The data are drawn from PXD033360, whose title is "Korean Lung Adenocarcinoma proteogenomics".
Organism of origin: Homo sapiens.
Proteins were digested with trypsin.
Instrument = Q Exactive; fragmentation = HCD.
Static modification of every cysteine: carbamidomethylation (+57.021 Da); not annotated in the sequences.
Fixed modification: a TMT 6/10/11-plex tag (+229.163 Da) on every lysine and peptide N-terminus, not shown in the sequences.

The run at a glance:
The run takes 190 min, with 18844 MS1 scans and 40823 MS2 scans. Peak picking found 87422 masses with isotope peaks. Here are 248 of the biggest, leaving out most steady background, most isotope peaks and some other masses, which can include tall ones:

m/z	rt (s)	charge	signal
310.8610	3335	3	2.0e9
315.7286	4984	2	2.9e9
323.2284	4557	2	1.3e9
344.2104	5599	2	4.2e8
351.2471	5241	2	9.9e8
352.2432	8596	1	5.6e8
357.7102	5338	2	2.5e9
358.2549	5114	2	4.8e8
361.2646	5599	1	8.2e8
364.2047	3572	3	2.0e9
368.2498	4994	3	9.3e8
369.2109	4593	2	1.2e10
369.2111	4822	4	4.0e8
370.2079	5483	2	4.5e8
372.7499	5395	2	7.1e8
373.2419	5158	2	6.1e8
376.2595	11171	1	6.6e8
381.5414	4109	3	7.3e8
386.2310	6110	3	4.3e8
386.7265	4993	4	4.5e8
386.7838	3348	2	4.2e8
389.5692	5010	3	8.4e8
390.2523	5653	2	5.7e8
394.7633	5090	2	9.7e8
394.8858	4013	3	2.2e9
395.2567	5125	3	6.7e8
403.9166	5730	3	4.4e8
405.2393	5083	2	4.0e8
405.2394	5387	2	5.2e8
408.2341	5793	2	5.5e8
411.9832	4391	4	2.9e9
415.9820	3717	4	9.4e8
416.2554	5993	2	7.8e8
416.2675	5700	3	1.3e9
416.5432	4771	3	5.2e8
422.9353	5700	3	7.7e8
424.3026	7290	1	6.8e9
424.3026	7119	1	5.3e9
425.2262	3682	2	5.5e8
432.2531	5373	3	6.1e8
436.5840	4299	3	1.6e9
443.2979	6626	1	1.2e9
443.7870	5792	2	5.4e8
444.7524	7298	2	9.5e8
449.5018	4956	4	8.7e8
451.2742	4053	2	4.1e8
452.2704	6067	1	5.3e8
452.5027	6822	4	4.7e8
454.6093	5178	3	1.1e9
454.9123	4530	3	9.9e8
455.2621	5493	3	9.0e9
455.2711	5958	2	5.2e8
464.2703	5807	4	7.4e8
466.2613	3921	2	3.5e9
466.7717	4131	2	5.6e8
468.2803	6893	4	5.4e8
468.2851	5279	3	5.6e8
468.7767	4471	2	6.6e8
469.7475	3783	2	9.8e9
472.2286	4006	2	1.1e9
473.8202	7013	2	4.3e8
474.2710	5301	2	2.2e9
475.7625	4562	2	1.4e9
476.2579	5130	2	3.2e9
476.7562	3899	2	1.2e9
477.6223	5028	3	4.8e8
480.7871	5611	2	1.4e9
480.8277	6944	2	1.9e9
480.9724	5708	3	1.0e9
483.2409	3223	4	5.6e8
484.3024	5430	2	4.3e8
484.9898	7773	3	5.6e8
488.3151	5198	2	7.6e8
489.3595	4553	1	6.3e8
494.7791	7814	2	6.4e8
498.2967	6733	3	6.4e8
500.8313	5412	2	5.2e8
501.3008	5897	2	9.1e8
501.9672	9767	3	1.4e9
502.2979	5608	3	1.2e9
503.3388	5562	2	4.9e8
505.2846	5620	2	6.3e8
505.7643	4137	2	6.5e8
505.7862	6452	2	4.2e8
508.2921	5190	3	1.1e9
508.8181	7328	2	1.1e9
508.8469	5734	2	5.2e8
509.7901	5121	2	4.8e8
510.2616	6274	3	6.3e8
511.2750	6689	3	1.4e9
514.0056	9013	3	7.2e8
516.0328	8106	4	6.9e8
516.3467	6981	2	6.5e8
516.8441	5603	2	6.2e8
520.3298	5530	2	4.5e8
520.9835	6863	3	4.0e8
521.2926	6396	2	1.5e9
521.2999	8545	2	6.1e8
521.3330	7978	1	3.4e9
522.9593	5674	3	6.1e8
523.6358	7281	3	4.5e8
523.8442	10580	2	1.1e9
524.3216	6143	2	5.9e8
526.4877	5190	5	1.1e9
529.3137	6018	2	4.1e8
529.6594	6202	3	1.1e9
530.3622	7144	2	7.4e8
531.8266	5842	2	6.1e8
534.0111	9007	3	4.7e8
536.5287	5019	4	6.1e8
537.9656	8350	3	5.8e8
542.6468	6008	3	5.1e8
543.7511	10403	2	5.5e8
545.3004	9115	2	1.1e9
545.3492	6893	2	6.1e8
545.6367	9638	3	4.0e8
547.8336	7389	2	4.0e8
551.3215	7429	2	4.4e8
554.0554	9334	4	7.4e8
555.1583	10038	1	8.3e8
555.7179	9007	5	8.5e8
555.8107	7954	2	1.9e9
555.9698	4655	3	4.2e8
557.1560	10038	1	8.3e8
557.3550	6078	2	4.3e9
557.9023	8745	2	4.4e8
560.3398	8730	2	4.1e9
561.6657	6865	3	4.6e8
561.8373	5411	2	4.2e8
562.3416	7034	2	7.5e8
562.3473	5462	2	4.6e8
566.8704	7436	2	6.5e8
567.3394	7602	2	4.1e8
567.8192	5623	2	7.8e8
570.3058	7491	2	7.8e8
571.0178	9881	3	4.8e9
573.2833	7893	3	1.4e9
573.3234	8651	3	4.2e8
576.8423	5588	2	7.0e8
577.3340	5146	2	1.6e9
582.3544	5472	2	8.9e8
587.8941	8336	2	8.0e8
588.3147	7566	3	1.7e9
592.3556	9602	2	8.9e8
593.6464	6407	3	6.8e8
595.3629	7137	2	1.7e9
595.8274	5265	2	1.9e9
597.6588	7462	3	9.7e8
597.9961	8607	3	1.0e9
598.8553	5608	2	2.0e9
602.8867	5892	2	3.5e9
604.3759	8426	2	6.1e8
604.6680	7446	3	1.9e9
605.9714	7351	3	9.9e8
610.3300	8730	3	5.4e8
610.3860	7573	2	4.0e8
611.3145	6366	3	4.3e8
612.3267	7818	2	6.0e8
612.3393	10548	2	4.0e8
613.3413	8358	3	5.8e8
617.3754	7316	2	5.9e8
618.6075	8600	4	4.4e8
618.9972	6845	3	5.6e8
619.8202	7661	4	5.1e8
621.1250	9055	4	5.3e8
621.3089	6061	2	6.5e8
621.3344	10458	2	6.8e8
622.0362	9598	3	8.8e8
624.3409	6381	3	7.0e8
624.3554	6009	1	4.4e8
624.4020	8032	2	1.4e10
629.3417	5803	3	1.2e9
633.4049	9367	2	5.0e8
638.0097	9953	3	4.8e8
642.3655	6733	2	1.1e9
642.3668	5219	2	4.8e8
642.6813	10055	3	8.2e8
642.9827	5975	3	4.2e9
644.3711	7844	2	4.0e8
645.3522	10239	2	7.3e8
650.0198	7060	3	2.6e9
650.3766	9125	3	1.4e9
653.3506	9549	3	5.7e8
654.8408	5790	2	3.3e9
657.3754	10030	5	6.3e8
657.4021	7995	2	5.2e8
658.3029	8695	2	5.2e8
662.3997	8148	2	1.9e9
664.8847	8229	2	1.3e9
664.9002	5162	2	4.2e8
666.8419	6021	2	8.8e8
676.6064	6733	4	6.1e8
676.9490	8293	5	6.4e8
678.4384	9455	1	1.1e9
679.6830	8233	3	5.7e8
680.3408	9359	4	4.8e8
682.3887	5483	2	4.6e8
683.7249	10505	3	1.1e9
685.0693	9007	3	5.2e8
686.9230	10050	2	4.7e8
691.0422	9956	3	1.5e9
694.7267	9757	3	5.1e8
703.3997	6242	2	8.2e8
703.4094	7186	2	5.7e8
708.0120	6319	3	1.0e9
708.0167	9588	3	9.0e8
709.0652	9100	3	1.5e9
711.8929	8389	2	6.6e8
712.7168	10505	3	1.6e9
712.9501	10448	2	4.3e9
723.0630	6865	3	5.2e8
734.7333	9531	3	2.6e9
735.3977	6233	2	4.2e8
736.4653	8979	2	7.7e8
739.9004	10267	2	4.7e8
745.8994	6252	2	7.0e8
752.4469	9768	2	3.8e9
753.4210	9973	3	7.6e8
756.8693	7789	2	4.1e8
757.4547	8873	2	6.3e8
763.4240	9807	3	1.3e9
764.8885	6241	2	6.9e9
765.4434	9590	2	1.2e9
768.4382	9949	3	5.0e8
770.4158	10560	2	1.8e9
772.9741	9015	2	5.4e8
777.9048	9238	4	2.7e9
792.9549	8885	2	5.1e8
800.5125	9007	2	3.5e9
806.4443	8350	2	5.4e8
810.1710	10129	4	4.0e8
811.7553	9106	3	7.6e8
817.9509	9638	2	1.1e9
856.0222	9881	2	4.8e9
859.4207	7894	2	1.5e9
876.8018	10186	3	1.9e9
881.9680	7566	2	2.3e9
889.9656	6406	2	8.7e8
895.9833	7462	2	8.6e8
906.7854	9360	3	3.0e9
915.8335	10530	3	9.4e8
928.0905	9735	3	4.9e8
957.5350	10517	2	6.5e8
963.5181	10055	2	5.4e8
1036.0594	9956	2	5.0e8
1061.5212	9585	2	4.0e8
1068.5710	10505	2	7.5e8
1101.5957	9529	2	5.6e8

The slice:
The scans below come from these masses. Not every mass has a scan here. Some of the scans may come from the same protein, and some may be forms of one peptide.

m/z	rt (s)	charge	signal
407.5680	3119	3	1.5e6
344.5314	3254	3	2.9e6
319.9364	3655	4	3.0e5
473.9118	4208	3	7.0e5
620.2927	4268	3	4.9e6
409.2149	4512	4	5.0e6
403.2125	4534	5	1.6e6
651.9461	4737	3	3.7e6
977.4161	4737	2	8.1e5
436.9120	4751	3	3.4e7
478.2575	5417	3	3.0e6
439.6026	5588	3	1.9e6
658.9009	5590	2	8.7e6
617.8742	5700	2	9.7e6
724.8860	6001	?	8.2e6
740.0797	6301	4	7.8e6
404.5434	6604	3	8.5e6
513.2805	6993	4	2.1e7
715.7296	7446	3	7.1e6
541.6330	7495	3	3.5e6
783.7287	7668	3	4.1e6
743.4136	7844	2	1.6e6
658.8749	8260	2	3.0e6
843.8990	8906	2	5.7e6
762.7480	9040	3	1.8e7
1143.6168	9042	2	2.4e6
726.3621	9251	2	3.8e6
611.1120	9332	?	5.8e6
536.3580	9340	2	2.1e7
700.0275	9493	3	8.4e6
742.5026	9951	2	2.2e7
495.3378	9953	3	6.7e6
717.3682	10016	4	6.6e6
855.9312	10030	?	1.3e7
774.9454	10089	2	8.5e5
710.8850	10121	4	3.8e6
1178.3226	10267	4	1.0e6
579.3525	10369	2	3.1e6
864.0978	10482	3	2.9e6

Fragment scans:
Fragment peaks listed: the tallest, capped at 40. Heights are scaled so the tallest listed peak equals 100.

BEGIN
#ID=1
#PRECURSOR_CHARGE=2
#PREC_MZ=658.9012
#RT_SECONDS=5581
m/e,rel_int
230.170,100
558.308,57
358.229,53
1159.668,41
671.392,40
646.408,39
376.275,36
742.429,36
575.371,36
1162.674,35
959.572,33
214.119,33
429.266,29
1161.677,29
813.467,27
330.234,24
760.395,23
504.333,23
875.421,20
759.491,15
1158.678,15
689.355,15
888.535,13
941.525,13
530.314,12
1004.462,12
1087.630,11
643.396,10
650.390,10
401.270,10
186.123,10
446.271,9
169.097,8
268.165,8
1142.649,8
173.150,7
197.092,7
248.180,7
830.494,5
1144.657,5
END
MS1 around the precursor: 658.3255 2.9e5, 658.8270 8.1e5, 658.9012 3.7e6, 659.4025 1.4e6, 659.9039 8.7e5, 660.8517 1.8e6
Leading candidate: QAELAAQK
Confidence: firm
Alternative assignments: nothing close
From: Arginine and glutamate-rich protein 1 (ARGLU1, Q9NWB6)
Fragment matches: {"y1": 376.28, "y2": 504.33, "y3": 575.37, "y4": 646.41, "y5": 759.49, "y6": 888.54, "y7": 959.57, "b1": 358.23, "b2": 429.27, "b3": 558.31, "b4": 671.39, "b5": 742.43, "b6": 813.47, "b7": 941.53, "a1": 330.23, "a2": 401.27, "a3": 530.31, "a4": 643.40, "precursor-NH3^2": 650.39, "whole tag": 230.17}

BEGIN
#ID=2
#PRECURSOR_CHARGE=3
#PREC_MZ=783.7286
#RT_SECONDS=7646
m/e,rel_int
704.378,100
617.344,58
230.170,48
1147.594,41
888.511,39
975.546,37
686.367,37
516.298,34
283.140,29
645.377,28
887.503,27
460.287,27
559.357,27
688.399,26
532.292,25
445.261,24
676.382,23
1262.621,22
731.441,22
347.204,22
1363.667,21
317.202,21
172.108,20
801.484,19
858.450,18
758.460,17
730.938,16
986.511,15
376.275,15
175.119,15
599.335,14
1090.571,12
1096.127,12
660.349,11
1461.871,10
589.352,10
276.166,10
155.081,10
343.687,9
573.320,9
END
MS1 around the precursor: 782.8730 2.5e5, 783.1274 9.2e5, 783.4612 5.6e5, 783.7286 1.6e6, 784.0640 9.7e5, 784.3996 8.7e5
Leading candidate: SQATSPGQTN(+0.98)GDSSLEVLATR
Confidence: firm
Alternative assignments: nothing close
From: PDZ and LIM domain protein 2 (PDLIM2, Q96JY6)
Fragment matches: {"y1": 175.12, "y2": 276.17, "y3": 347.20, "y4": 460.29, "y5": 559.36, "y6": 688.40, "y7": 801.48, "y8": 888.51, "y9": 975.55, "y10": 1090.57, "y11": 1147.59, "y12": 1262.62, "y13": 1363.67, "b1": 317.20, "b2": 445.26, "b3": 516.30, "b4": 617.34, "b5": 704.38, "b7": 858.45, "b8": 986.51, "b4-H2O": 599.34, "b5-H2O": 686.37, "a4": 589.35, "a5": 676.38, "int(PG)": 155.08, "int(PGQ)": 283.14, "whole tag": 230.17}

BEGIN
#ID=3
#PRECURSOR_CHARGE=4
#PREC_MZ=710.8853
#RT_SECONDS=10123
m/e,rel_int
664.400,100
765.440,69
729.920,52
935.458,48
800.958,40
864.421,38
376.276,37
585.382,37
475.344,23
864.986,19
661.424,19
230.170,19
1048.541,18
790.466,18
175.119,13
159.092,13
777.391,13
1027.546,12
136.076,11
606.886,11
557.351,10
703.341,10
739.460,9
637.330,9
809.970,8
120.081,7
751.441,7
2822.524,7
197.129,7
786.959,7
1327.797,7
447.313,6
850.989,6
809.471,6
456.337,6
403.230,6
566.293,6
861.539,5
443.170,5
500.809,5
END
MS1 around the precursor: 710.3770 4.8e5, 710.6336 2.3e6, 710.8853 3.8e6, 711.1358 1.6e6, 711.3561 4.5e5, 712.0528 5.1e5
Leading candidate: YLRLPQLVDMAAQIASGM(+15.99)AYVER
Confidence: good
Alternative assignments: nothing close
From: Proto-oncogene tyrosine-protein kinase Src (SRC, P12931)
Fragment matches: {"y1": 175.12, "y3": 403.23, "y4": 566.29, "y5": 637.33, "b6^2": 500.81, "b7^2": 557.35, "b8^2": 606.89, "b9": 1327.80, "b9^2": 664.40, "b10^2": 729.92, "b11^2": 765.44, "b12^2": 800.96, "b13^2": 864.99, "y7-CH4SO": 777.39, "y8-CH4SO": 864.42, "y9-CH4SO": 935.46, "y10-CH4SO": 1048.54, "imm. Y": 136.08, "whole tag": 230.17}

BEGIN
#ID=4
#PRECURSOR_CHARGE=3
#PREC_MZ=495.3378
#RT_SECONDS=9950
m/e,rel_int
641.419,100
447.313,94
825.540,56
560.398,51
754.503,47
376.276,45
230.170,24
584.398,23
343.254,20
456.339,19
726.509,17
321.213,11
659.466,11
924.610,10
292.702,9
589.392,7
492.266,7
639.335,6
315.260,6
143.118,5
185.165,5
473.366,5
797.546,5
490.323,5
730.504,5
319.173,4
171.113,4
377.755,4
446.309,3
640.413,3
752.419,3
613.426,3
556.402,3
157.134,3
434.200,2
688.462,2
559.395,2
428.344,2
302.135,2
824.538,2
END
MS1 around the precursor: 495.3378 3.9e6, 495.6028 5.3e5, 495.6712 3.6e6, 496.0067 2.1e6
Leading candidate: LLQGLAVLAK
Confidence: firm
Alternative assignments: nothing close
From: Protein dpy-30 homolog (DPY30, Q9C005)
Fragment matches: {"y1": 376.28, "y2": 447.31, "y3": 560.40, "y4": 659.47, "y5": 730.50, "b1": 343.25, "b2": 456.34, "b3": 584.40, "b4": 641.42, "b5": 754.50, "b6": 825.54, "b7": 924.61, "a1": 315.26, "a2": 428.34, "a3": 556.40, "a4": 613.43, "a5": 726.51, "a6": 797.55, "int(GL-CO)": 143.12, "int(GL)": 171.11, "whole tag": 230.17}

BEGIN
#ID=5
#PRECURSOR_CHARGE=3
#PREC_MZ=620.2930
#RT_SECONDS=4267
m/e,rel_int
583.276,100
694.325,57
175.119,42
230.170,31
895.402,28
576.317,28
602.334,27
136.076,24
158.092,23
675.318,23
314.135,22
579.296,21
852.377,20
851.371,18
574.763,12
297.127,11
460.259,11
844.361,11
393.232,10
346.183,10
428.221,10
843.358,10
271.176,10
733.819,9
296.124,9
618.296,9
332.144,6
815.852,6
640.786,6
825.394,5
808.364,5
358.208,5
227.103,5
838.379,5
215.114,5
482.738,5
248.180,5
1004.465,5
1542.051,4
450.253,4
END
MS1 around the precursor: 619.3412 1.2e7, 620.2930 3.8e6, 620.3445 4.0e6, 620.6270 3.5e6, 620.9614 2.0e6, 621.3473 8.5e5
Leading candidate: YGEDNRGYGGSQGGGR
Confidence: firm
Alternative assignments: nothing close
From: TATA-binding protein-associated factor 2N (TAF15, Q92804)
Fragment matches: {"y1": 175.12, "y4": 346.18, "y7": 618.30, "y8": 675.32, "y9": 838.38, "y10": 895.40, "y12^2": 583.28, "y13^2": 640.79, "y15^2": 733.82, "b1": 393.23, "b2": 450.25, "b3": 579.30, "b4": 694.33, "b5": 808.36, "b6^2": 482.74, "y1-NH3": 158.09, "y2-NH3": 215.11, "y12-NH3^2": 574.76, "b7-NH3": 1004.47, "imm. Y": 136.08, "whole tag": 230.17}

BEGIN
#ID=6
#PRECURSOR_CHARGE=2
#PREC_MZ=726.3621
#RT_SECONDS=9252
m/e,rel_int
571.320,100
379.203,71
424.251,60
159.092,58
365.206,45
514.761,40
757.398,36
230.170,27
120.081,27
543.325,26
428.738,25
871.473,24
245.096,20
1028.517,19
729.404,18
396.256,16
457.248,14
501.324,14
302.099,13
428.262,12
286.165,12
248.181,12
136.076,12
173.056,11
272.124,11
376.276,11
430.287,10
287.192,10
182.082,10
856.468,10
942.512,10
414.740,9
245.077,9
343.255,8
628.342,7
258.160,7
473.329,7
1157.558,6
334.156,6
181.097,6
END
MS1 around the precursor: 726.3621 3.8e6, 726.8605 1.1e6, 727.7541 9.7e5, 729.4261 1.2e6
Leading candidate: GHFWVGDELY
Confidence: firm
Alternative assignments: nothing close
From: PDZ and LIM domain protein 2 (PDLIM2, Q96JY6)
Fragment matches: {"y1": 182.08, "b1": 287.19, "b2": 424.25, "b3": 571.32, "b4": 757.40, "b5": 856.47, "b5^2": 428.74, "b6^2": 457.25, "b7": 1028.52, "b7^2": 514.76, "b8": 1157.56, "a2": 396.26, "a3": 543.33, "a4": 729.40, "int(GD)": 173.06, "int(DE)": 245.08, "int(VGD)": 272.12, "int(GDE)": 302.10, "int(FW)": 334.16, "imm. F": 120.08, "imm. Y": 136.08, "imm. W": 159.09, "whole tag": 230.17}

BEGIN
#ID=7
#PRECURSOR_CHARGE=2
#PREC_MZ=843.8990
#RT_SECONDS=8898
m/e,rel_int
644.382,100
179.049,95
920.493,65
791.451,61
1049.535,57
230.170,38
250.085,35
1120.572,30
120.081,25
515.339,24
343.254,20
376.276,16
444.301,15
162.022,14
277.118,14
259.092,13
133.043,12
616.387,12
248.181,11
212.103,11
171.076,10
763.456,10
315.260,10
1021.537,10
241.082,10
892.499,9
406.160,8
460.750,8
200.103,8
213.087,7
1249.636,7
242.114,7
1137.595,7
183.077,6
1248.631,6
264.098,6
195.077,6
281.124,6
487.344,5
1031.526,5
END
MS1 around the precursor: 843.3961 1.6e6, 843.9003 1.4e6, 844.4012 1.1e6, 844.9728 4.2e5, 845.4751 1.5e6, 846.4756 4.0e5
Leading candidate: no confident match

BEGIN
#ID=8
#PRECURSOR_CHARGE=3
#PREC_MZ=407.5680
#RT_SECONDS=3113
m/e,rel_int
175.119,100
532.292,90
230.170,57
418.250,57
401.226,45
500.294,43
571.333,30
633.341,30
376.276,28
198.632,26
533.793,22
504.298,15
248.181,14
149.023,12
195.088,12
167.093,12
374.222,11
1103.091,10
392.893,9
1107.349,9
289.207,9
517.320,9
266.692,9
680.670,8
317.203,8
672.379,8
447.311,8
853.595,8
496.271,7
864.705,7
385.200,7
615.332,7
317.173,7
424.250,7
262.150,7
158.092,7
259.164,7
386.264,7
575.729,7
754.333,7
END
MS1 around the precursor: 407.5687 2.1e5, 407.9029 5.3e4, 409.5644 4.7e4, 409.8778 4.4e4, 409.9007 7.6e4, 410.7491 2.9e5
Leading candidate: STNTAVSRR
Confidence: firm
Alternative assignments: nothing close
From: Arginine and glutamate-rich protein 1 (ARGLU1, Q9NWB6)
Fragment matches: {"y1": 175.12, "y4": 517.32, "y4^2": 259.16, "b1": 317.20, "b2": 418.25, "b3": 532.29, "b4": 633.34, "y1-NH3": 158.09, "y3-NH3": 401.23, "y4-NH3": 500.29, "y5-NH3": 571.33, "y6-NH3": 672.38, "b4-H2O": 615.33, "a1": 289.21, "a3": 504.30, "whole tag": 230.17}

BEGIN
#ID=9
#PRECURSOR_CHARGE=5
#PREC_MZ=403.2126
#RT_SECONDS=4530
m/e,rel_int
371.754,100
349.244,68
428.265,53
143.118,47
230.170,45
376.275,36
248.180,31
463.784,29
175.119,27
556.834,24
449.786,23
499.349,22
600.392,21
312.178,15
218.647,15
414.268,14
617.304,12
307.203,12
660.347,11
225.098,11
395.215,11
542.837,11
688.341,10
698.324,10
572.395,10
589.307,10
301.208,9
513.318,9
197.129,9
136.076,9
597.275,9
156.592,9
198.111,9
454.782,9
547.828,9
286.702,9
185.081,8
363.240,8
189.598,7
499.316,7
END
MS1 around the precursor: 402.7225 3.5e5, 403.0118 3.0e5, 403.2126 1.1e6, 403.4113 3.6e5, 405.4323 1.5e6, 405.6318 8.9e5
Leading candidate: AVGRLEAVSHTSDM(+15.99)HR picked at isotope +1
Confidence: firm
Alternative assignments: nothing close
From: Adenylyl cyclase-associated protein 1 (CAP1, Q01518)
Fragment matches: {"y1": 175.12, "y2": 312.18, "y2^2": 156.59, "b1": 301.21, "b4^2": 307.20, "b6^2": 428.27, "b7^2": 463.78, "b8^2": 513.32, "b9^2": 556.83, "y3-CH4SO": 395.22, "y5-CH4SO": 597.28, "y6-CH4SO": 698.32, "b7-H2O^2": 454.78, "b9-H2O^2": 547.83, "whole tag": 230.17}

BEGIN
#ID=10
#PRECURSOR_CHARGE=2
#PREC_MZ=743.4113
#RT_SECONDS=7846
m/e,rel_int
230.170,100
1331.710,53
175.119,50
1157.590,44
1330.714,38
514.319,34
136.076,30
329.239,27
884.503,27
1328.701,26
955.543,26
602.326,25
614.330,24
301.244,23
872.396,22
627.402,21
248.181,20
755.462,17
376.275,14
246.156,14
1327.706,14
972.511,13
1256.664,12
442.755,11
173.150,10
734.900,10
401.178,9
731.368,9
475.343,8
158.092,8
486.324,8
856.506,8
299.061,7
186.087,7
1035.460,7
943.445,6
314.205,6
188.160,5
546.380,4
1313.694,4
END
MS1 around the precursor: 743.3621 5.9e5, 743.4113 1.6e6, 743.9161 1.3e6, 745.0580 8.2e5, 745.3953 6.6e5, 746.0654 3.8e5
Leading candidate: VGQLQEALNER
Confidence: firm
Alternative assignments: nothing close
From: Leucine-rich repeat-containing protein 45 (LRRC45, Q96CN5)
Fragment matches: {"y1": 175.12, "y5": 602.33, "y6": 731.37, "y8": 972.51, "y10": 1157.59, "b1": 329.24, "b3": 514.32, "b4": 627.40, "b5": 755.46, "b6": 884.50, "b7": 955.54, "y1-NH3": 158.09, "y3-NH3": 401.18, "a1": 301.24, "a3": 486.32, "a6": 856.51, "precursor-NH3^2": 734.90, "int(GQ)": 186.09, "whole tag": 230.17}

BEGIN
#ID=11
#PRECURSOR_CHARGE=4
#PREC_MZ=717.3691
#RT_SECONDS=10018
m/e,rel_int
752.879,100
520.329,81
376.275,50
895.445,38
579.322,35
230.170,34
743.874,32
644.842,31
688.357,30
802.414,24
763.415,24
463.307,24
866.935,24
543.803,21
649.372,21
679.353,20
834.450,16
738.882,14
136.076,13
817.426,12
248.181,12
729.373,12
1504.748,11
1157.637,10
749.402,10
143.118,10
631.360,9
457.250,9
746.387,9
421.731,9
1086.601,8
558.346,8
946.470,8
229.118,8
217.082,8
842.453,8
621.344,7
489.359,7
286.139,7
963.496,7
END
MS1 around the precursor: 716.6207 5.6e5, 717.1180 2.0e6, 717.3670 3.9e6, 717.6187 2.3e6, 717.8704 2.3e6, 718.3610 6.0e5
Leading candidate: LREELSEAMSEVEGLEANEGSK picked at isotope +1
Confidence: firm
Alternative assignments: nothing close
From: Cytohesin-2 (CYTH2, Q99418)
Fragment matches: {"y1": 376.28, "y2": 463.31, "y3": 520.33, "y4": 649.37, "y5": 763.42, "y6": 834.45, "y7": 963.50, "b7": 1086.60, "b7^2": 543.80, "b8": 1157.64, "b8^2": 579.32, "b9^2": 644.84, "b10^2": 688.36, "b11": 1504.75, "b11^2": 752.88, "b12^2": 802.41, "b13^2": 866.94, "b14^2": 895.45, "y4-H2O": 631.36, "y5-NH3": 746.39, "y6-NH3": 817.43, "y7-NH3": 946.47, "b10-H2O^2": 679.35, "b11-H2O^2": 743.87, "int(SE)": 217.08, "int(EV)": 229.12, "int(VEG)": 286.14, "whole tag": 230.17}

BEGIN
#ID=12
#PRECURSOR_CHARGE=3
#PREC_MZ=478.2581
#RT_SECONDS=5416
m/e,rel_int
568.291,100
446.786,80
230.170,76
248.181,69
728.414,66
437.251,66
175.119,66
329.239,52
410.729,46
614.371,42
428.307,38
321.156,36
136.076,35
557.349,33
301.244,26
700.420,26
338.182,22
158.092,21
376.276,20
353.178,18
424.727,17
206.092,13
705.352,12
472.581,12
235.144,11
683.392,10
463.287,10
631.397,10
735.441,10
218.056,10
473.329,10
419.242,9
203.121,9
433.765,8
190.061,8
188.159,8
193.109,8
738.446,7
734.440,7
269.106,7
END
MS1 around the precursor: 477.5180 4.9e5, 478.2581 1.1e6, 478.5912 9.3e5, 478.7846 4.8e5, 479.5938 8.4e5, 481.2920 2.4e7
Leading candidate: VVEGNHMVYR
Confidence: firm
Alternative assignments: nothing close
From: Cytohesin-2 (CYTH2, Q99418)
Fragment matches: {"y1": 175.12, "y2": 338.18, "y3": 437.25, "y4": 568.29, "y5": 705.35, "y5^2": 353.18, "b1": 329.24, "b2": 428.31, "b3": 557.35, "b4": 614.37, "b5": 728.41, "y1-NH3": 158.09, "y2-NH3": 321.16, "y3-H2O": 419.24, "b6-NH3^2": 424.73, "a1": 301.24, "a5": 700.42, "precursor-NH3^3": 472.58, "int(HM)": 269.11, "imm. Y": 136.08, "whole tag": 230.17}

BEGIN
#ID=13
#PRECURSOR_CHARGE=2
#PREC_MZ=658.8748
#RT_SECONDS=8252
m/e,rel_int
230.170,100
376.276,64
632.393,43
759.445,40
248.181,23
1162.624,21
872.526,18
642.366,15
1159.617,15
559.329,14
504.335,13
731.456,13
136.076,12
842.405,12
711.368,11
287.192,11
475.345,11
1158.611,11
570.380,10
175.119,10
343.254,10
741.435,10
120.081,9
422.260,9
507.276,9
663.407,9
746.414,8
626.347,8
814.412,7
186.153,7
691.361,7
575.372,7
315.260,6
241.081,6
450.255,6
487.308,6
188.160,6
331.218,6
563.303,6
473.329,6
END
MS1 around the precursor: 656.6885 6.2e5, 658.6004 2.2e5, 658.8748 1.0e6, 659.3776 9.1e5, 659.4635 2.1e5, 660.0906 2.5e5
Leading candidate: GYGFGMVK
Confidence: firm
Alternative assignments: nothing close
From: Non-selective voltage-gated ion channel VDAC3 (VDAC3, Q9Y277)
Fragment matches: {"y1": 376.28, "y2": 475.35, "y4": 663.41, "b1": 287.19, "b2": 450.26, "b3": 507.28, "b5": 711.37, "b6": 842.41, "a2": 422.26, "a6": 814.41, "imm. F": 120.08, "imm. Y": 136.08, "whole tag": 230.17}

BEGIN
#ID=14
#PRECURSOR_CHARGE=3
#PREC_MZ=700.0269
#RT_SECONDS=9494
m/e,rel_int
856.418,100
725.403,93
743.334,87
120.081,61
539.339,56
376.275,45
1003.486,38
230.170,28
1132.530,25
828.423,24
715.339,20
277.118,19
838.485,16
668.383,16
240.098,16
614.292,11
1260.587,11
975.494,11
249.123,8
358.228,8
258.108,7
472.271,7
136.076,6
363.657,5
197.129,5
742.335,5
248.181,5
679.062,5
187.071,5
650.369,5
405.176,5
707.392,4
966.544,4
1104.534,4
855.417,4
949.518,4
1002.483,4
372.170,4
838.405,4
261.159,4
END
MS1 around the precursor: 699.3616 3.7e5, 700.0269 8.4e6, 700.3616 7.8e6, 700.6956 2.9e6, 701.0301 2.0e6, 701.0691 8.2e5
Leading candidate: unidentified

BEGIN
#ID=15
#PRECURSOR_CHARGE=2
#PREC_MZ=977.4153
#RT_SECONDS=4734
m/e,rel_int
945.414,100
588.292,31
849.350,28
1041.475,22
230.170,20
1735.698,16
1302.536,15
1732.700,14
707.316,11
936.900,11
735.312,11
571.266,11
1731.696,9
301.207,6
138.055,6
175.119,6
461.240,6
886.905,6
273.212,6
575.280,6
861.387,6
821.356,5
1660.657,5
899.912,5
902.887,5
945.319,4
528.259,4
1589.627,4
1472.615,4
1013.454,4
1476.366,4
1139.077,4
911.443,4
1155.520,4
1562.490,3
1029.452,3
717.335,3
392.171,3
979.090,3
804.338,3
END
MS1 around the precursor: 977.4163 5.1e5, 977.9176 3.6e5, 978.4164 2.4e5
Leading candidate: ACNCNPM(+15.99)GSEPVGCR
Confidence: firm
Alternative assignments: nothing close
From: Laminin subunit gamma-2 (LAMC2, Q13753)
Fragment matches: {"y1": 175.12, "y3": 392.17, "y5": 588.29, "y6": 717.34, "y8": 861.39, "b1": 301.21, "b2": 461.24, "b3": 575.28, "b4": 735.31, "b5": 849.35, "y5-NH3": 571.27, "y10-CH4SO": 1041.48, "y11-CH4SO": 1155.52, "y14-CH4SO": 1589.63, "b10-CH4SO": 1302.54, "a1": 273.21, "a4": 707.32, "a5": 821.36, "precursor-CH4SO^2": 945.41, "whole tag": 230.17}

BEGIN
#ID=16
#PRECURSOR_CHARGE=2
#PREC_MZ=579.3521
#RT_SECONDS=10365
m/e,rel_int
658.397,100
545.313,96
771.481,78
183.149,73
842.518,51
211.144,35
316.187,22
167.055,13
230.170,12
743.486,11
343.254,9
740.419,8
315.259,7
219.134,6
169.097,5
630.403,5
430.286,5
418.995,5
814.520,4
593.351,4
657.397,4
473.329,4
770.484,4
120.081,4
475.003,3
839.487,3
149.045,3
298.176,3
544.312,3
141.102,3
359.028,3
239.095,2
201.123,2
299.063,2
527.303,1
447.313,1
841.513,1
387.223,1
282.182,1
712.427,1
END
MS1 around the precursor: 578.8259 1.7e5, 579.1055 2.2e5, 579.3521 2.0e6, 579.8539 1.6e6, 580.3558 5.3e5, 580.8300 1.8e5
Leading candidate: LSDLLAPIS
Confidence: firm
Alternative assignments: nothing close
From: Adenylyl cyclase-associated protein 1 (CAP1, Q01518)
Fragment matches: {"y2": 219.13, "y3": 316.19, "y4": 387.22, "b1": 343.25, "b2": 430.29, "b3": 545.31, "b4": 658.40, "b5": 771.48, "b6": 842.52, "y2-H2O": 201.12, "y3-H2O": 298.18, "b3-H2O": 527.30, "a1": 315.26, "a4": 630.40, "a5": 743.49, "a6": 814.52, "int(AP-CO)": 141.10, "int(AP)": 169.10, "int(PI-CO)": 183.15, "int(PI)": 211.14, "int(LAP)": 282.18, "whole tag": 230.17}

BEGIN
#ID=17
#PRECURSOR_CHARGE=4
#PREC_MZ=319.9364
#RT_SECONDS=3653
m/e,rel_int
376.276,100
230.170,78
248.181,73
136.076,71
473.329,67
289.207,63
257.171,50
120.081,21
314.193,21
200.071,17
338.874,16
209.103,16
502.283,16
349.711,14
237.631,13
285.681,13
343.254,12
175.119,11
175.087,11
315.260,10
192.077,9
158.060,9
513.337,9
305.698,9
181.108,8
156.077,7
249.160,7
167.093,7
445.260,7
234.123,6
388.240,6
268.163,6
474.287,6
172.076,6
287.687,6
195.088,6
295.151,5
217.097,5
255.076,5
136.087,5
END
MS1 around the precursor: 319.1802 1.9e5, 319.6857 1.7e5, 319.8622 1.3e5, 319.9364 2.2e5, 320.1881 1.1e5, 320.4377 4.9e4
Leading candidate: NFSAGGHK picked at isotope +1
Confidence: firm
Alternative assignments: nothing close
From: Non-selective voltage-gated ion channel VDAC3 (VDAC3, Q9Y277)
Fragment matches: {"y1": 376.28, "y2": 513.34, "y2^2": 257.17, "y3^2": 285.68, "y4^2": 314.19, "y5^2": 349.71, "imm. F": 120.08, "whole tag": 230.17}

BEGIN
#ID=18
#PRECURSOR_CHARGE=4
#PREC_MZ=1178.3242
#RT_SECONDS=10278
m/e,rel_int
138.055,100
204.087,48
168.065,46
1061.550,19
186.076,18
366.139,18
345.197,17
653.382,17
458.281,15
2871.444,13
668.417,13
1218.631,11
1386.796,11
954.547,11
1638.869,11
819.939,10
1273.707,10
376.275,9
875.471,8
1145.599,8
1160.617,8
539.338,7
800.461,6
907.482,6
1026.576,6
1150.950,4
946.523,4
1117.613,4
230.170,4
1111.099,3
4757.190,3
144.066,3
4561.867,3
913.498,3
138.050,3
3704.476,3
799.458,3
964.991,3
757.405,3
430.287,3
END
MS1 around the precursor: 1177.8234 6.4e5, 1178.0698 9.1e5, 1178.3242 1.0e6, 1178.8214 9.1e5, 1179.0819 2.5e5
Leading candidate: DLPIMFDVLIHDPSHFLN(+1257.45)YSTINYK picked at isotope +2
Confidence: good
Alternative assignments: nothing close
From: Transmembrane glycoprotein NMB (GPNMB, Q14956)
Fragment matches: {"y1": 376.28, "y2": 539.34, "y3": 653.38, "y6": 954.55, "y7": 1117.61, "b1": 345.20, "b2": 458.28, "b4": 668.42, "b5": 799.46, "b6": 946.52, "b7": 1061.55, "b8": 1160.62, "b9": 1273.71, "b10": 1386.80, "b12": 1638.87, "b12^2": 819.94, "a2": 430.29, "HexNAc fragment": 138.06, "HexNAc fragment": 144.07, "HexNAc-2H2O": 168.07, "HexNAc-H2O": 186.08, "HexNAc": 204.09, "HexHexNAc": 366.14, "Y2^4": 964.99, "Y0^3": 1150.95, "Y1^3": 1218.63, "whole tag": 230.17, "b5 isotope": 800.46}

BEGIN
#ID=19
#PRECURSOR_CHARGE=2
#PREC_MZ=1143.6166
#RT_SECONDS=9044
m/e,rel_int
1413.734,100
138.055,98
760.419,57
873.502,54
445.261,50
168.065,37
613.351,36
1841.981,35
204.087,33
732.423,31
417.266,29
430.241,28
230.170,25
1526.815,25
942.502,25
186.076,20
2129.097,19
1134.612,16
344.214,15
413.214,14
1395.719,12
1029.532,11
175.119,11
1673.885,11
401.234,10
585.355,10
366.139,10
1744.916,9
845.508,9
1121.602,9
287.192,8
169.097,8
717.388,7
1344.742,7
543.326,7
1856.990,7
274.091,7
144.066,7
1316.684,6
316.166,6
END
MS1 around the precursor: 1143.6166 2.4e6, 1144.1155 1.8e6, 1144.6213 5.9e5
Leading candidate: GGTPAFLPSSLSPQSSLPASR
Confidence: firm
Alternative assignments: nothing close
From: PDZ and LIM domain protein 2 (PDLIM2, Q96JY6)
Fragment matches: {"y1": 175.12, "y4": 430.24, "y5": 543.33, "y7": 717.39, "y9": 942.50, "y10": 1029.53, "y13": 1316.68, "y14": 1413.73, "y15": 1526.82, "y16": 1673.89, "y17": 1744.92, "y18": 1841.98, "b1": 287.19, "b2": 344.21, "b3": 445.26, "b5": 613.35, "b6": 760.42, "b7": 873.50, "b12": 1344.74, "b17": 1856.99, "y4-NH3": 413.21, "y14-H2O": 1395.72, "a3": 417.27, "a5": 585.36, "a6": 732.42, "a7": 845.51, "precursor-H2O^2": 1134.61, "int(PA)": 169.10, "int(PAF)": 316.17, "whole tag": 230.17}

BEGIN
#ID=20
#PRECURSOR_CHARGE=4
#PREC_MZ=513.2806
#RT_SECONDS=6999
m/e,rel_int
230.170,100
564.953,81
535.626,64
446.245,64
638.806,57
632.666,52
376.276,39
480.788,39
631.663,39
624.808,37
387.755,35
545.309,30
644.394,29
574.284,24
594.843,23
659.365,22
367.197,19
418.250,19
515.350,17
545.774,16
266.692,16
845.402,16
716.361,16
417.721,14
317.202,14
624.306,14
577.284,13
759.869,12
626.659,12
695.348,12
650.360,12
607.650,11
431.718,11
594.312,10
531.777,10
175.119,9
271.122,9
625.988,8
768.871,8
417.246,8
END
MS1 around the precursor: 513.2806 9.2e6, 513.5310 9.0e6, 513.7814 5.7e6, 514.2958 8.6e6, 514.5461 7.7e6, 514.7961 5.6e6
Leading candidate: SEMREVEGELERK
Confidence: firm
Alternative assignments: nothing close
From: Laminin subunit gamma-2 (LAMC2, Q13753)
Fragment matches: {"y1": 376.28, "y2^2": 266.69, "y4^2": 387.76, "y6^2": 480.79, "y7^2": 545.31, "y8^2": 594.84, "y9^2": 659.37, "y11^3": 535.63, "b1": 317.20, "b2": 446.25, "b3": 577.28, "b4^2": 367.20, "b5^2": 431.72, "b7^2": 545.77, "b8^2": 574.28, "b9^2": 638.81, "b10^2": 695.35, "b11^2": 759.87, "y2-NH3": 515.35, "y3-NH3": 644.39, "y9-H2O^2": 650.36, "b4-NH3": 716.36, "b5-NH3": 845.40, "a2": 418.25, "whole tag": 230.17}

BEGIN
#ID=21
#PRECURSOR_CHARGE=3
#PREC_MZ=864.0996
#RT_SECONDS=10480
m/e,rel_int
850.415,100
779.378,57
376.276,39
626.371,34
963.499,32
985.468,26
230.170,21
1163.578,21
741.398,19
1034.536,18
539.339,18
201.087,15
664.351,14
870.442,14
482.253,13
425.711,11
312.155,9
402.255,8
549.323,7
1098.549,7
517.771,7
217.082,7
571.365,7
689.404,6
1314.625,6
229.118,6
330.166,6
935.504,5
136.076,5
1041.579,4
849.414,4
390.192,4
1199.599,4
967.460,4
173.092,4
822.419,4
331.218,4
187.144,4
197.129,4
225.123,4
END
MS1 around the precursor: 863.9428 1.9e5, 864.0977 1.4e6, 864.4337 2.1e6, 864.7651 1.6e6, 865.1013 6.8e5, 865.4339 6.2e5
Leading candidate: not identified

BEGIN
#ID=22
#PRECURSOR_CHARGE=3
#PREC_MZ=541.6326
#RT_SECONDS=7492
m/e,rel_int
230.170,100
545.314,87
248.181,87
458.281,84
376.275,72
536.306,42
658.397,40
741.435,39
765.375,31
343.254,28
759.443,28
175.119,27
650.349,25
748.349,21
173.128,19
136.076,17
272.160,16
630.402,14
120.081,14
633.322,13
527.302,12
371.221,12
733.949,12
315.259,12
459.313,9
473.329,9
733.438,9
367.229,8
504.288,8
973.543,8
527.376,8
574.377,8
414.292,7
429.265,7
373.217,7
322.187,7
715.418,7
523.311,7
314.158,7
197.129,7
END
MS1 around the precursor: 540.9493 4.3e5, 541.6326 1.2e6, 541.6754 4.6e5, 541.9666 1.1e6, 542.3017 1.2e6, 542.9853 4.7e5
Leading candidate: IN(+0.98)SITVDNCK
Confidence: firm
Alternative assignments: nothing close
From: Adenylyl cyclase-associated protein 1 (CAP1, Q01518)
Fragment matches: {"y1": 376.28, "y2": 536.31, "y3": 650.35, "y4": 765.38, "b1": 343.25, "b2": 458.28, "b3": 545.31, "b4": 658.40, "b5": 759.44, "b7": 973.54, "y3-NH3": 633.32, "y4-NH3": 748.35, "b3-H2O": 527.30, "b5-H2O": 741.44, "a1": 315.26, "a4": 630.40, "whole tag": 230.17}

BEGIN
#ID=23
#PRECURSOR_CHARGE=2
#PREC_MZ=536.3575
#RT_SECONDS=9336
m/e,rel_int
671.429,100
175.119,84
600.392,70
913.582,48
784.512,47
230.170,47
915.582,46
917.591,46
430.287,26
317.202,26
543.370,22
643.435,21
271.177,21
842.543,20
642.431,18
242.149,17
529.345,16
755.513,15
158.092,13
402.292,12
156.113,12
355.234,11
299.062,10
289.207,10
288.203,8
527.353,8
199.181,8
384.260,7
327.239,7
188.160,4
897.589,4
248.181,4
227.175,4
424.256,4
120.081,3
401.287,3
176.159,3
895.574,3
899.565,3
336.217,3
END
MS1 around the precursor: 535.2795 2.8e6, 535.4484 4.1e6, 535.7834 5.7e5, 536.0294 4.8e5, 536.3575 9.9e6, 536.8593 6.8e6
Leading candidate: SLLQILR
Confidence: firm
Alternative assignments: nothing close
From: Low-density lipoprotein receptor-related protein 10 (LRP10, Q7Z4F1)
Fragment matches: {"y1": 175.12, "y2": 288.20, "y3": 401.29, "y4": 529.35, "y5": 642.43, "y6": 755.51, "b1": 317.20, "b2": 430.29, "b3": 543.37, "b4": 671.43, "b5": 784.51, "b6": 897.59, "y1-NH3": 158.09, "y2-NH3": 271.18, "y3-NH3": 384.26, "a1": 289.21, "a2": 402.29, "a4": 643.44, "precursor-H2O^2": 527.35, "int(LL-CO)": 199.18, "int(LL)": 227.18, "int(LQ)": 242.15, "int(LLQ)": 355.23, "whole tag": 230.17}

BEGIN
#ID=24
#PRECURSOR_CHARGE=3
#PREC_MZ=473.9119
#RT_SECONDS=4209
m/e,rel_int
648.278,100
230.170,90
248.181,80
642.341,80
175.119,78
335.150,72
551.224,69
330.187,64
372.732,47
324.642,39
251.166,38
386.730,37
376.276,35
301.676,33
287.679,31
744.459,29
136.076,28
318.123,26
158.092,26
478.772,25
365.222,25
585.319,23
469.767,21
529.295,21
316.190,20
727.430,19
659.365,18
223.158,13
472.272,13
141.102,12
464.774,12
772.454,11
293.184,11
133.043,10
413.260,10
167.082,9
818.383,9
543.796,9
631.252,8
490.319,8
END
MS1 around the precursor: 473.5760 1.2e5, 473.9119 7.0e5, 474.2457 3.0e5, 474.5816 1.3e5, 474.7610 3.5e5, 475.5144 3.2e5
Leading candidate: RSEGLPSECR
Confidence: firm
Alternative assignments: nothing close
From: Homeodomain-only protein (HOPX, Q9BPY8)
Fragment matches: {"y1": 175.12, "y2": 335.15, "y4": 551.22, "y5": 648.28, "y5^2": 324.64, "y7": 818.38, "b3^2": 301.68, "b4": 659.37, "b4^2": 330.19, "b5": 772.45, "b5^2": 386.73, "b7^2": 478.77, "y1-NH3": 158.09, "y2-NH3": 318.12, "y5-NH3": 631.25, "b3-NH3": 585.32, "b4-NH3": 642.34, "b7-H2O^2": 469.77, "a5": 744.46, "imm. C(cam)": 133.04, "whole tag": 230.17}

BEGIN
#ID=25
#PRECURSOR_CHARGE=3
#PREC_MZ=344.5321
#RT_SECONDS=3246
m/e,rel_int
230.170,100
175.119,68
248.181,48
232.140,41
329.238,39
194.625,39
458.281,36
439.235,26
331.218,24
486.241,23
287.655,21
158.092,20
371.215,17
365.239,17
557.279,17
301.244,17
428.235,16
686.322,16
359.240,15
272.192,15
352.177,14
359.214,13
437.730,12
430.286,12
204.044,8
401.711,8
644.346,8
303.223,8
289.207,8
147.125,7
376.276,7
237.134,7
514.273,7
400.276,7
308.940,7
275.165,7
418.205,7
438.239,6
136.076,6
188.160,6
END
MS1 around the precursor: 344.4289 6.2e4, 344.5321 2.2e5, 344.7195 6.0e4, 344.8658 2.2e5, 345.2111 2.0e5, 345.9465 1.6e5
Leading candidate: VEADRGR
Confidence: firm
Alternative assignments: nothing close
From: Cingulin (CGN, Q9P2M7)
Fragment matches: {"y1": 175.12, "y2": 232.14, "y3^2": 194.63, "y5^2": 287.66, "y6^2": 352.18, "b1": 329.24, "b2": 458.28, "b4": 644.35, "y1-NH3": 158.09, "y3-NH3": 371.22, "y4-NH3": 486.24, "y5-NH3": 557.28, "y6-NH3": 686.32, "a1": 301.24, "a2": 430.29, "whole tag": 230.17}

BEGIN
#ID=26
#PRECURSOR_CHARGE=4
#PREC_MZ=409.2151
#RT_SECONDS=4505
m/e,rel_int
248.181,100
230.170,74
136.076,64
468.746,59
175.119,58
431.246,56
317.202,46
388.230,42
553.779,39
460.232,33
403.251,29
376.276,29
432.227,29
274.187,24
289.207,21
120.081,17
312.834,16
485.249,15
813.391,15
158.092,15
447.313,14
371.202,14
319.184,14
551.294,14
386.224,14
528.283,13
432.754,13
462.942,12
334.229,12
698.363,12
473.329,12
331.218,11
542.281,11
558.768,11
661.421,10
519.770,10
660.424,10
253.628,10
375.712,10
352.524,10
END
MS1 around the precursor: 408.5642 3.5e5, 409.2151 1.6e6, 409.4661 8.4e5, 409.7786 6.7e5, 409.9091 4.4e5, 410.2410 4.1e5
Leading candidate: SNPHRDFYNVR
Confidence: firm
Alternative assignments: nothing close
From: AMP deaminase 3 (AMPD3, Q01432)
Fragment matches: {"y1": 175.12, "y2": 274.19, "y3": 388.23, "y4": 551.29, "y5": 698.36, "y6": 813.39, "y7^2": 485.25, "y8^2": 553.78, "b1": 317.20, "b2": 431.25, "b6^2": 468.75, "b6^3": 312.83, "b7^2": 542.28, "y1-NH3": 158.09, "y3-NH3": 371.20, "b6-NH3^2": 460.23, "a1": 289.21, "a2": 403.25, "imm. F": 120.08, "imm. Y": 136.08, "whole tag": 230.17}

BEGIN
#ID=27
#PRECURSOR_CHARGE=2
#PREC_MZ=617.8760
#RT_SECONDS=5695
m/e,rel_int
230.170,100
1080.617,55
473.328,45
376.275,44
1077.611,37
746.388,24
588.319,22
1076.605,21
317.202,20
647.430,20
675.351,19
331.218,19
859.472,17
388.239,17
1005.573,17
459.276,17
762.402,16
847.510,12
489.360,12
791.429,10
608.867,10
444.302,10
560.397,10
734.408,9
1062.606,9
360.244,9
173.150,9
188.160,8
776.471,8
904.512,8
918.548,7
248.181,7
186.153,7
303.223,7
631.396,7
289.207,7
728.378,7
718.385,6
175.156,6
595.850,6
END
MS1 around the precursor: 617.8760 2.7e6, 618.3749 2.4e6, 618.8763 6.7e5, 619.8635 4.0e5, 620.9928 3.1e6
Leading candidate: SAAESALK
Confidence: firm
Alternative assignments: nothing close
From: Cingulin (CGN, Q9P2M7)
Fragment matches: {"y1": 376.28, "y2": 489.36, "y3": 560.40, "y4": 647.43, "y5": 776.47, "y6": 847.51, "y7": 918.55, "b1": 317.20, "b2": 388.24, "b3": 459.28, "b4": 588.32, "b5": 675.35, "b6": 746.39, "b7": 859.47, "b6-H2O": 728.38, "a1": 289.21, "a2": 360.24, "precursor-H2O^2": 608.87, "whole tag": 230.17}

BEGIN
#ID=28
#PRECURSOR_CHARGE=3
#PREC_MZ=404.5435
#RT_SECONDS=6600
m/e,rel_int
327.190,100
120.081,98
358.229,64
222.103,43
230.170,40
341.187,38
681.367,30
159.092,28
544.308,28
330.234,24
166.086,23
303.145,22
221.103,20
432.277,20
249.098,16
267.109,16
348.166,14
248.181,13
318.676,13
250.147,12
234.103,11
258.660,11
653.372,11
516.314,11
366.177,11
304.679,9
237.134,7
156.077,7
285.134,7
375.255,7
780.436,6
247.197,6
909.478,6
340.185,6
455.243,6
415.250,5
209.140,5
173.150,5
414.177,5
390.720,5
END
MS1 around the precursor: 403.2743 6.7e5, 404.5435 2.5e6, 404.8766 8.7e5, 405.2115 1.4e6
Leading candidate: QWHVEHF
Confidence: firm
Alternative assignments: nothing close
From: LIM and senescent cell antigen-like-containing domain protein 1 (LIMS1, P48059) (or a close relative)
Fragment matches: {"y1": 166.09, "y2": 303.15, "b1": 358.23, "b2": 544.31, "b3": 681.37, "b3^2": 341.19, "b4": 780.44, "b4^2": 390.72, "b5": 909.48, "b5^2": 455.24, "y2-H2O": 285.13, "y3-H2O": 414.18, "a1": 330.23, "a2": 516.31, "a3": 653.37, "int(HV-CO)": 209.14, "int(HV)": 237.13, "int(EH-H2O)": 249.10, "int(EH)": 267.11, "int(HVE-H2O)": 348.17, "int(HVE)": 366.18, "imm. F": 120.08, "imm. W": 159.09, "whole tag": 230.17}

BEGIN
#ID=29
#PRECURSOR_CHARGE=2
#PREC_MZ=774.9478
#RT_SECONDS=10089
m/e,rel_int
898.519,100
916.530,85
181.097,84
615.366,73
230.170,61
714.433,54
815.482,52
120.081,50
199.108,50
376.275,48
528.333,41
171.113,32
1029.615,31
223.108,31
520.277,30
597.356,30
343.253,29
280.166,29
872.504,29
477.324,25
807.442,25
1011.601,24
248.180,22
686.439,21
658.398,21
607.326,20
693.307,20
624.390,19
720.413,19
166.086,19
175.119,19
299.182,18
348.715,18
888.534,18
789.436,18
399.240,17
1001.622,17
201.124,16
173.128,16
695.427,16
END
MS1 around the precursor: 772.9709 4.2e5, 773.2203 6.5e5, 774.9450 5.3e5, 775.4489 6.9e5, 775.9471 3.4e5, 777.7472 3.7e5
Leading candidate: LGQSVTTIPTVGF
Confidence: firm
Alternative assignments: nothing close
From: ADP-ribosylation factor 6 (ARF6, P62330)
Fragment matches: {"y1": 166.09, "y2": 223.11, "y5": 520.28, "b1": 343.25, "b3": 528.33, "b4": 615.37, "b5": 714.43, "b6": 815.48, "b7": 916.53, "b8": 1029.62, "b4-H2O": 597.36, "b7-H2O": 898.52, "b8-H2O": 1011.60, "a5": 686.44, "a7": 888.53, "a8": 1001.62, "int(PT-CO)": 171.11, "int(VT-CO)": 173.13, "int(PT-H2O)": 181.10, "int(PT)": 199.11, "int(VT)": 201.12, "imm. F": 120.08, "whole tag": 230.17}

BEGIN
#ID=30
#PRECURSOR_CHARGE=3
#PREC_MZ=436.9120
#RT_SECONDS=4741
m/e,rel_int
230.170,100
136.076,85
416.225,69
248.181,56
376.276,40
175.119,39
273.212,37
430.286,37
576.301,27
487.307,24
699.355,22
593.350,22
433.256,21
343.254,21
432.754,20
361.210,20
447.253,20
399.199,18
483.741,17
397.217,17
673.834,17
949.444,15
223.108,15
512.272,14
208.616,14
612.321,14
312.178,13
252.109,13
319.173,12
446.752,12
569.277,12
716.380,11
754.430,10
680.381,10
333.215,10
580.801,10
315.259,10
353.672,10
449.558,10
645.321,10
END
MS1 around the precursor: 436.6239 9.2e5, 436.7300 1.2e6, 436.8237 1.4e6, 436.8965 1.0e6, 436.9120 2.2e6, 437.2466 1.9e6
Leading candidate: LSYSGRPGSR
Confidence: firm
Alternative assignments: nothing close
From: PDZ and LIM domain protein 2 (PDLIM2, Q96JY6)
Fragment matches: {"y1": 175.12, "y3": 319.17, "y4": 416.23, "y4^2": 208.62, "y7": 716.38, "y9^2": 483.74, "b1": 343.25, "b2": 430.29, "b3": 593.35, "b4": 680.38, "b6^2": 447.25, "y4-NH3": 399.20, "y6-NH3": 612.32, "y7-NH3": 699.36, "y9-NH3": 949.44, "a1": 315.26, "imm. Y": 136.08, "whole tag": 230.17}

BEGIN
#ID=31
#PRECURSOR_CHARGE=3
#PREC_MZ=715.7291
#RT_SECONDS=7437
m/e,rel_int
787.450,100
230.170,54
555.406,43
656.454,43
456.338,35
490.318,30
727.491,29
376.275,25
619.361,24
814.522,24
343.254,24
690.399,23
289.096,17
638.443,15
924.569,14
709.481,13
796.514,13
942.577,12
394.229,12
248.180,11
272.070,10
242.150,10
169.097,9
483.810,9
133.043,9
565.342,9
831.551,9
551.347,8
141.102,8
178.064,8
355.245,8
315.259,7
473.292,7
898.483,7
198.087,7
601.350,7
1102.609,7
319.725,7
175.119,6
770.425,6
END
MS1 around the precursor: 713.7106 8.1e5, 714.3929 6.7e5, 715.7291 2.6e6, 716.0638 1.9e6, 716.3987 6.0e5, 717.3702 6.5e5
Leading candidate: LLVTASQCQQPAENK
Confidence: firm
Alternative assignments: nothing close
From: Adenylyl cyclase-associated protein 1 (CAP1, Q01518)
Fragment matches: {"y1": 376.28, "y2": 490.32, "y3": 619.36, "y4": 690.40, "y5": 787.45, "y5^2": 394.23, "b1": 343.25, "b2": 456.34, "b3": 555.41, "b4": 656.45, "b5": 727.49, "b6": 814.52, "b7": 942.58, "b8": 1102.61, "y2-NH3": 473.29, "y3-H2O": 601.35, "y5-NH3": 770.43, "y6-NH3": 898.48, "b4-H2O": 638.44, "b5-H2O": 709.48, "b6-H2O": 796.51, "b7-H2O": 924.57, "a1": 315.26, "int(PA-CO)": 141.10, "int(PA)": 169.10, "int(QC)": 289.10, "imm. C(cam)": 133.04, "whole tag": 230.17}

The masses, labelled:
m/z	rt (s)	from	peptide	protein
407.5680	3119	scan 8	STNTAVSRR	ARGLU1
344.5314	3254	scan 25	VEADRGR	CGN
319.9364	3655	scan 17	NFSAGGHK picked at isotope +1	VDAC3
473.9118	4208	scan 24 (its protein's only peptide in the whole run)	RSEGLPSECR	HOPX (rests on one peptide)
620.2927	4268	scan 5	YGEDNRGYGGSQGGGR	TAF15
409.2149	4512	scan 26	SNPHRDFYNVR	AMPD3
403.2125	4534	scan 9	AVGRLEAVSHTSDM(+15.99)HR picked at isotope +1	CAP1
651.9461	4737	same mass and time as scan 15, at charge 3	ACNCNPM(+15.99)GSEPVGCR	LAMC2
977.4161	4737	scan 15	ACNCNPM(+15.99)GSEPVGCR	LAMC2
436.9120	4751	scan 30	LSYSGRPGSR	PDLIM2
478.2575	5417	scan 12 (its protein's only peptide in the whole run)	VVEGNHMVYR	CYTH2 (rests on one peptide)
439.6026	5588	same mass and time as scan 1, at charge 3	QAELAAQK	ARGLU1
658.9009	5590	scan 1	QAELAAQK	ARGLU1
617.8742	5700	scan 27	SAAESALK	CGN
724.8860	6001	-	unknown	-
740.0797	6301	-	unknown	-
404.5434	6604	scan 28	QWHVEHF	LIMS1 (or a close relative)
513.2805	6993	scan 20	SEMREVEGELERK	LAMC2
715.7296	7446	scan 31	LLVTASQCQQPAENK	CAP1
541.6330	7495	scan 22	IN(+0.98)SITVDNCK	CAP1
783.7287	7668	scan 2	SQATSPGQTN(+0.98)GDSSLEVLATR	PDLIM2
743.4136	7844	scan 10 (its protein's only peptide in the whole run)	VGQLQEALNER	LRRC45 (rests on one peptide)
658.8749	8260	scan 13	GYGFGMVK	VDAC3
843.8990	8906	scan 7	unknown	-
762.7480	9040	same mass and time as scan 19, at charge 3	GGTPAFLPSSLSPQSSLPASR	PDLIM2
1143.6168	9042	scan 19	GGTPAFLPSSLSPQSSLPASR	PDLIM2
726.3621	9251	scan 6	GHFWVGDELY	PDLIM2
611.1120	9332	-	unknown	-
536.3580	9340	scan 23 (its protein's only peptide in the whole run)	SLLQILR	LRP10 (rests on one peptide)
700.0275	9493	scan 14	unknown	-
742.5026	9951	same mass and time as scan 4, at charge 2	LLQGLAVLAK	DPY30
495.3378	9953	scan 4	LLQGLAVLAK	DPY30
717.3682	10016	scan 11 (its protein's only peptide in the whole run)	LREELSEAMSEVEGLEANEGSK picked at isotope +1	CYTH2 (rests on one peptide)
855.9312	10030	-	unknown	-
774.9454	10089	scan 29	LGQSVTTIPTVGF	ARF6
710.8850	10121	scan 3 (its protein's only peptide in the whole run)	YLRLPQLVDMAAQIASGM(+15.99)AYVER	SRC (rests on one peptide)
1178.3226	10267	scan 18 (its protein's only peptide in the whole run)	DLPIMFDVLIHDPSHFLN(+1257.45)YSTINYK picked at isotope +2	GPNMB (rests on one peptide)
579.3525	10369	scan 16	LSDLLAPIS	CAP1
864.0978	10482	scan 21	unknown	-

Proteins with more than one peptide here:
- Scans 1 and 8: 2 peptides of Arginine and glutamate-rich protein 1 (ARGLU1, Q9NWB6). These scans cover residues 60-68 and 181-188 of its 273 residues.
- Scans 2, 6, 19 and 30: 4 peptides of PDZ and LIM domain protein 2 (PDLIM2, Q96JY6). These scans cover residues 83-103, 170-179, 255-275 and 324-333 of its 352 residues.
- Scans 9, 16, 22 and 31: 4 peptides of Adenylyl cyclase-associated protein 1 (CAP1, Q01518). These scans cover residues 14-29, 86-109 and 367-376 of its 475 residues.
- Scans 11 and 12: 2 peptides of Cytohesin-2 (CYTH2, Q99418). These scans cover residues 36-57 and 346-355 of its 400 residues.
- Scans 13 and 17: 2 peptides of Non-selective voltage-gated ion channel VDAC3 (VDAC3, Q9Y277). These scans cover residues 21-28 and 267-274 of its 283 residues.
- Scans 15 and 20: 2 peptides of Laminin subunit gamma-2 (LAMC2, Q13753). These scans cover residues 572-586 and 1051-1063 of its 1193 residues.
- Scans 25 and 27: 2 peptides of Cingulin (CGN, Q9P2M7). These scans cover residues 671-677 and 1163-1170 of its 1203 residues.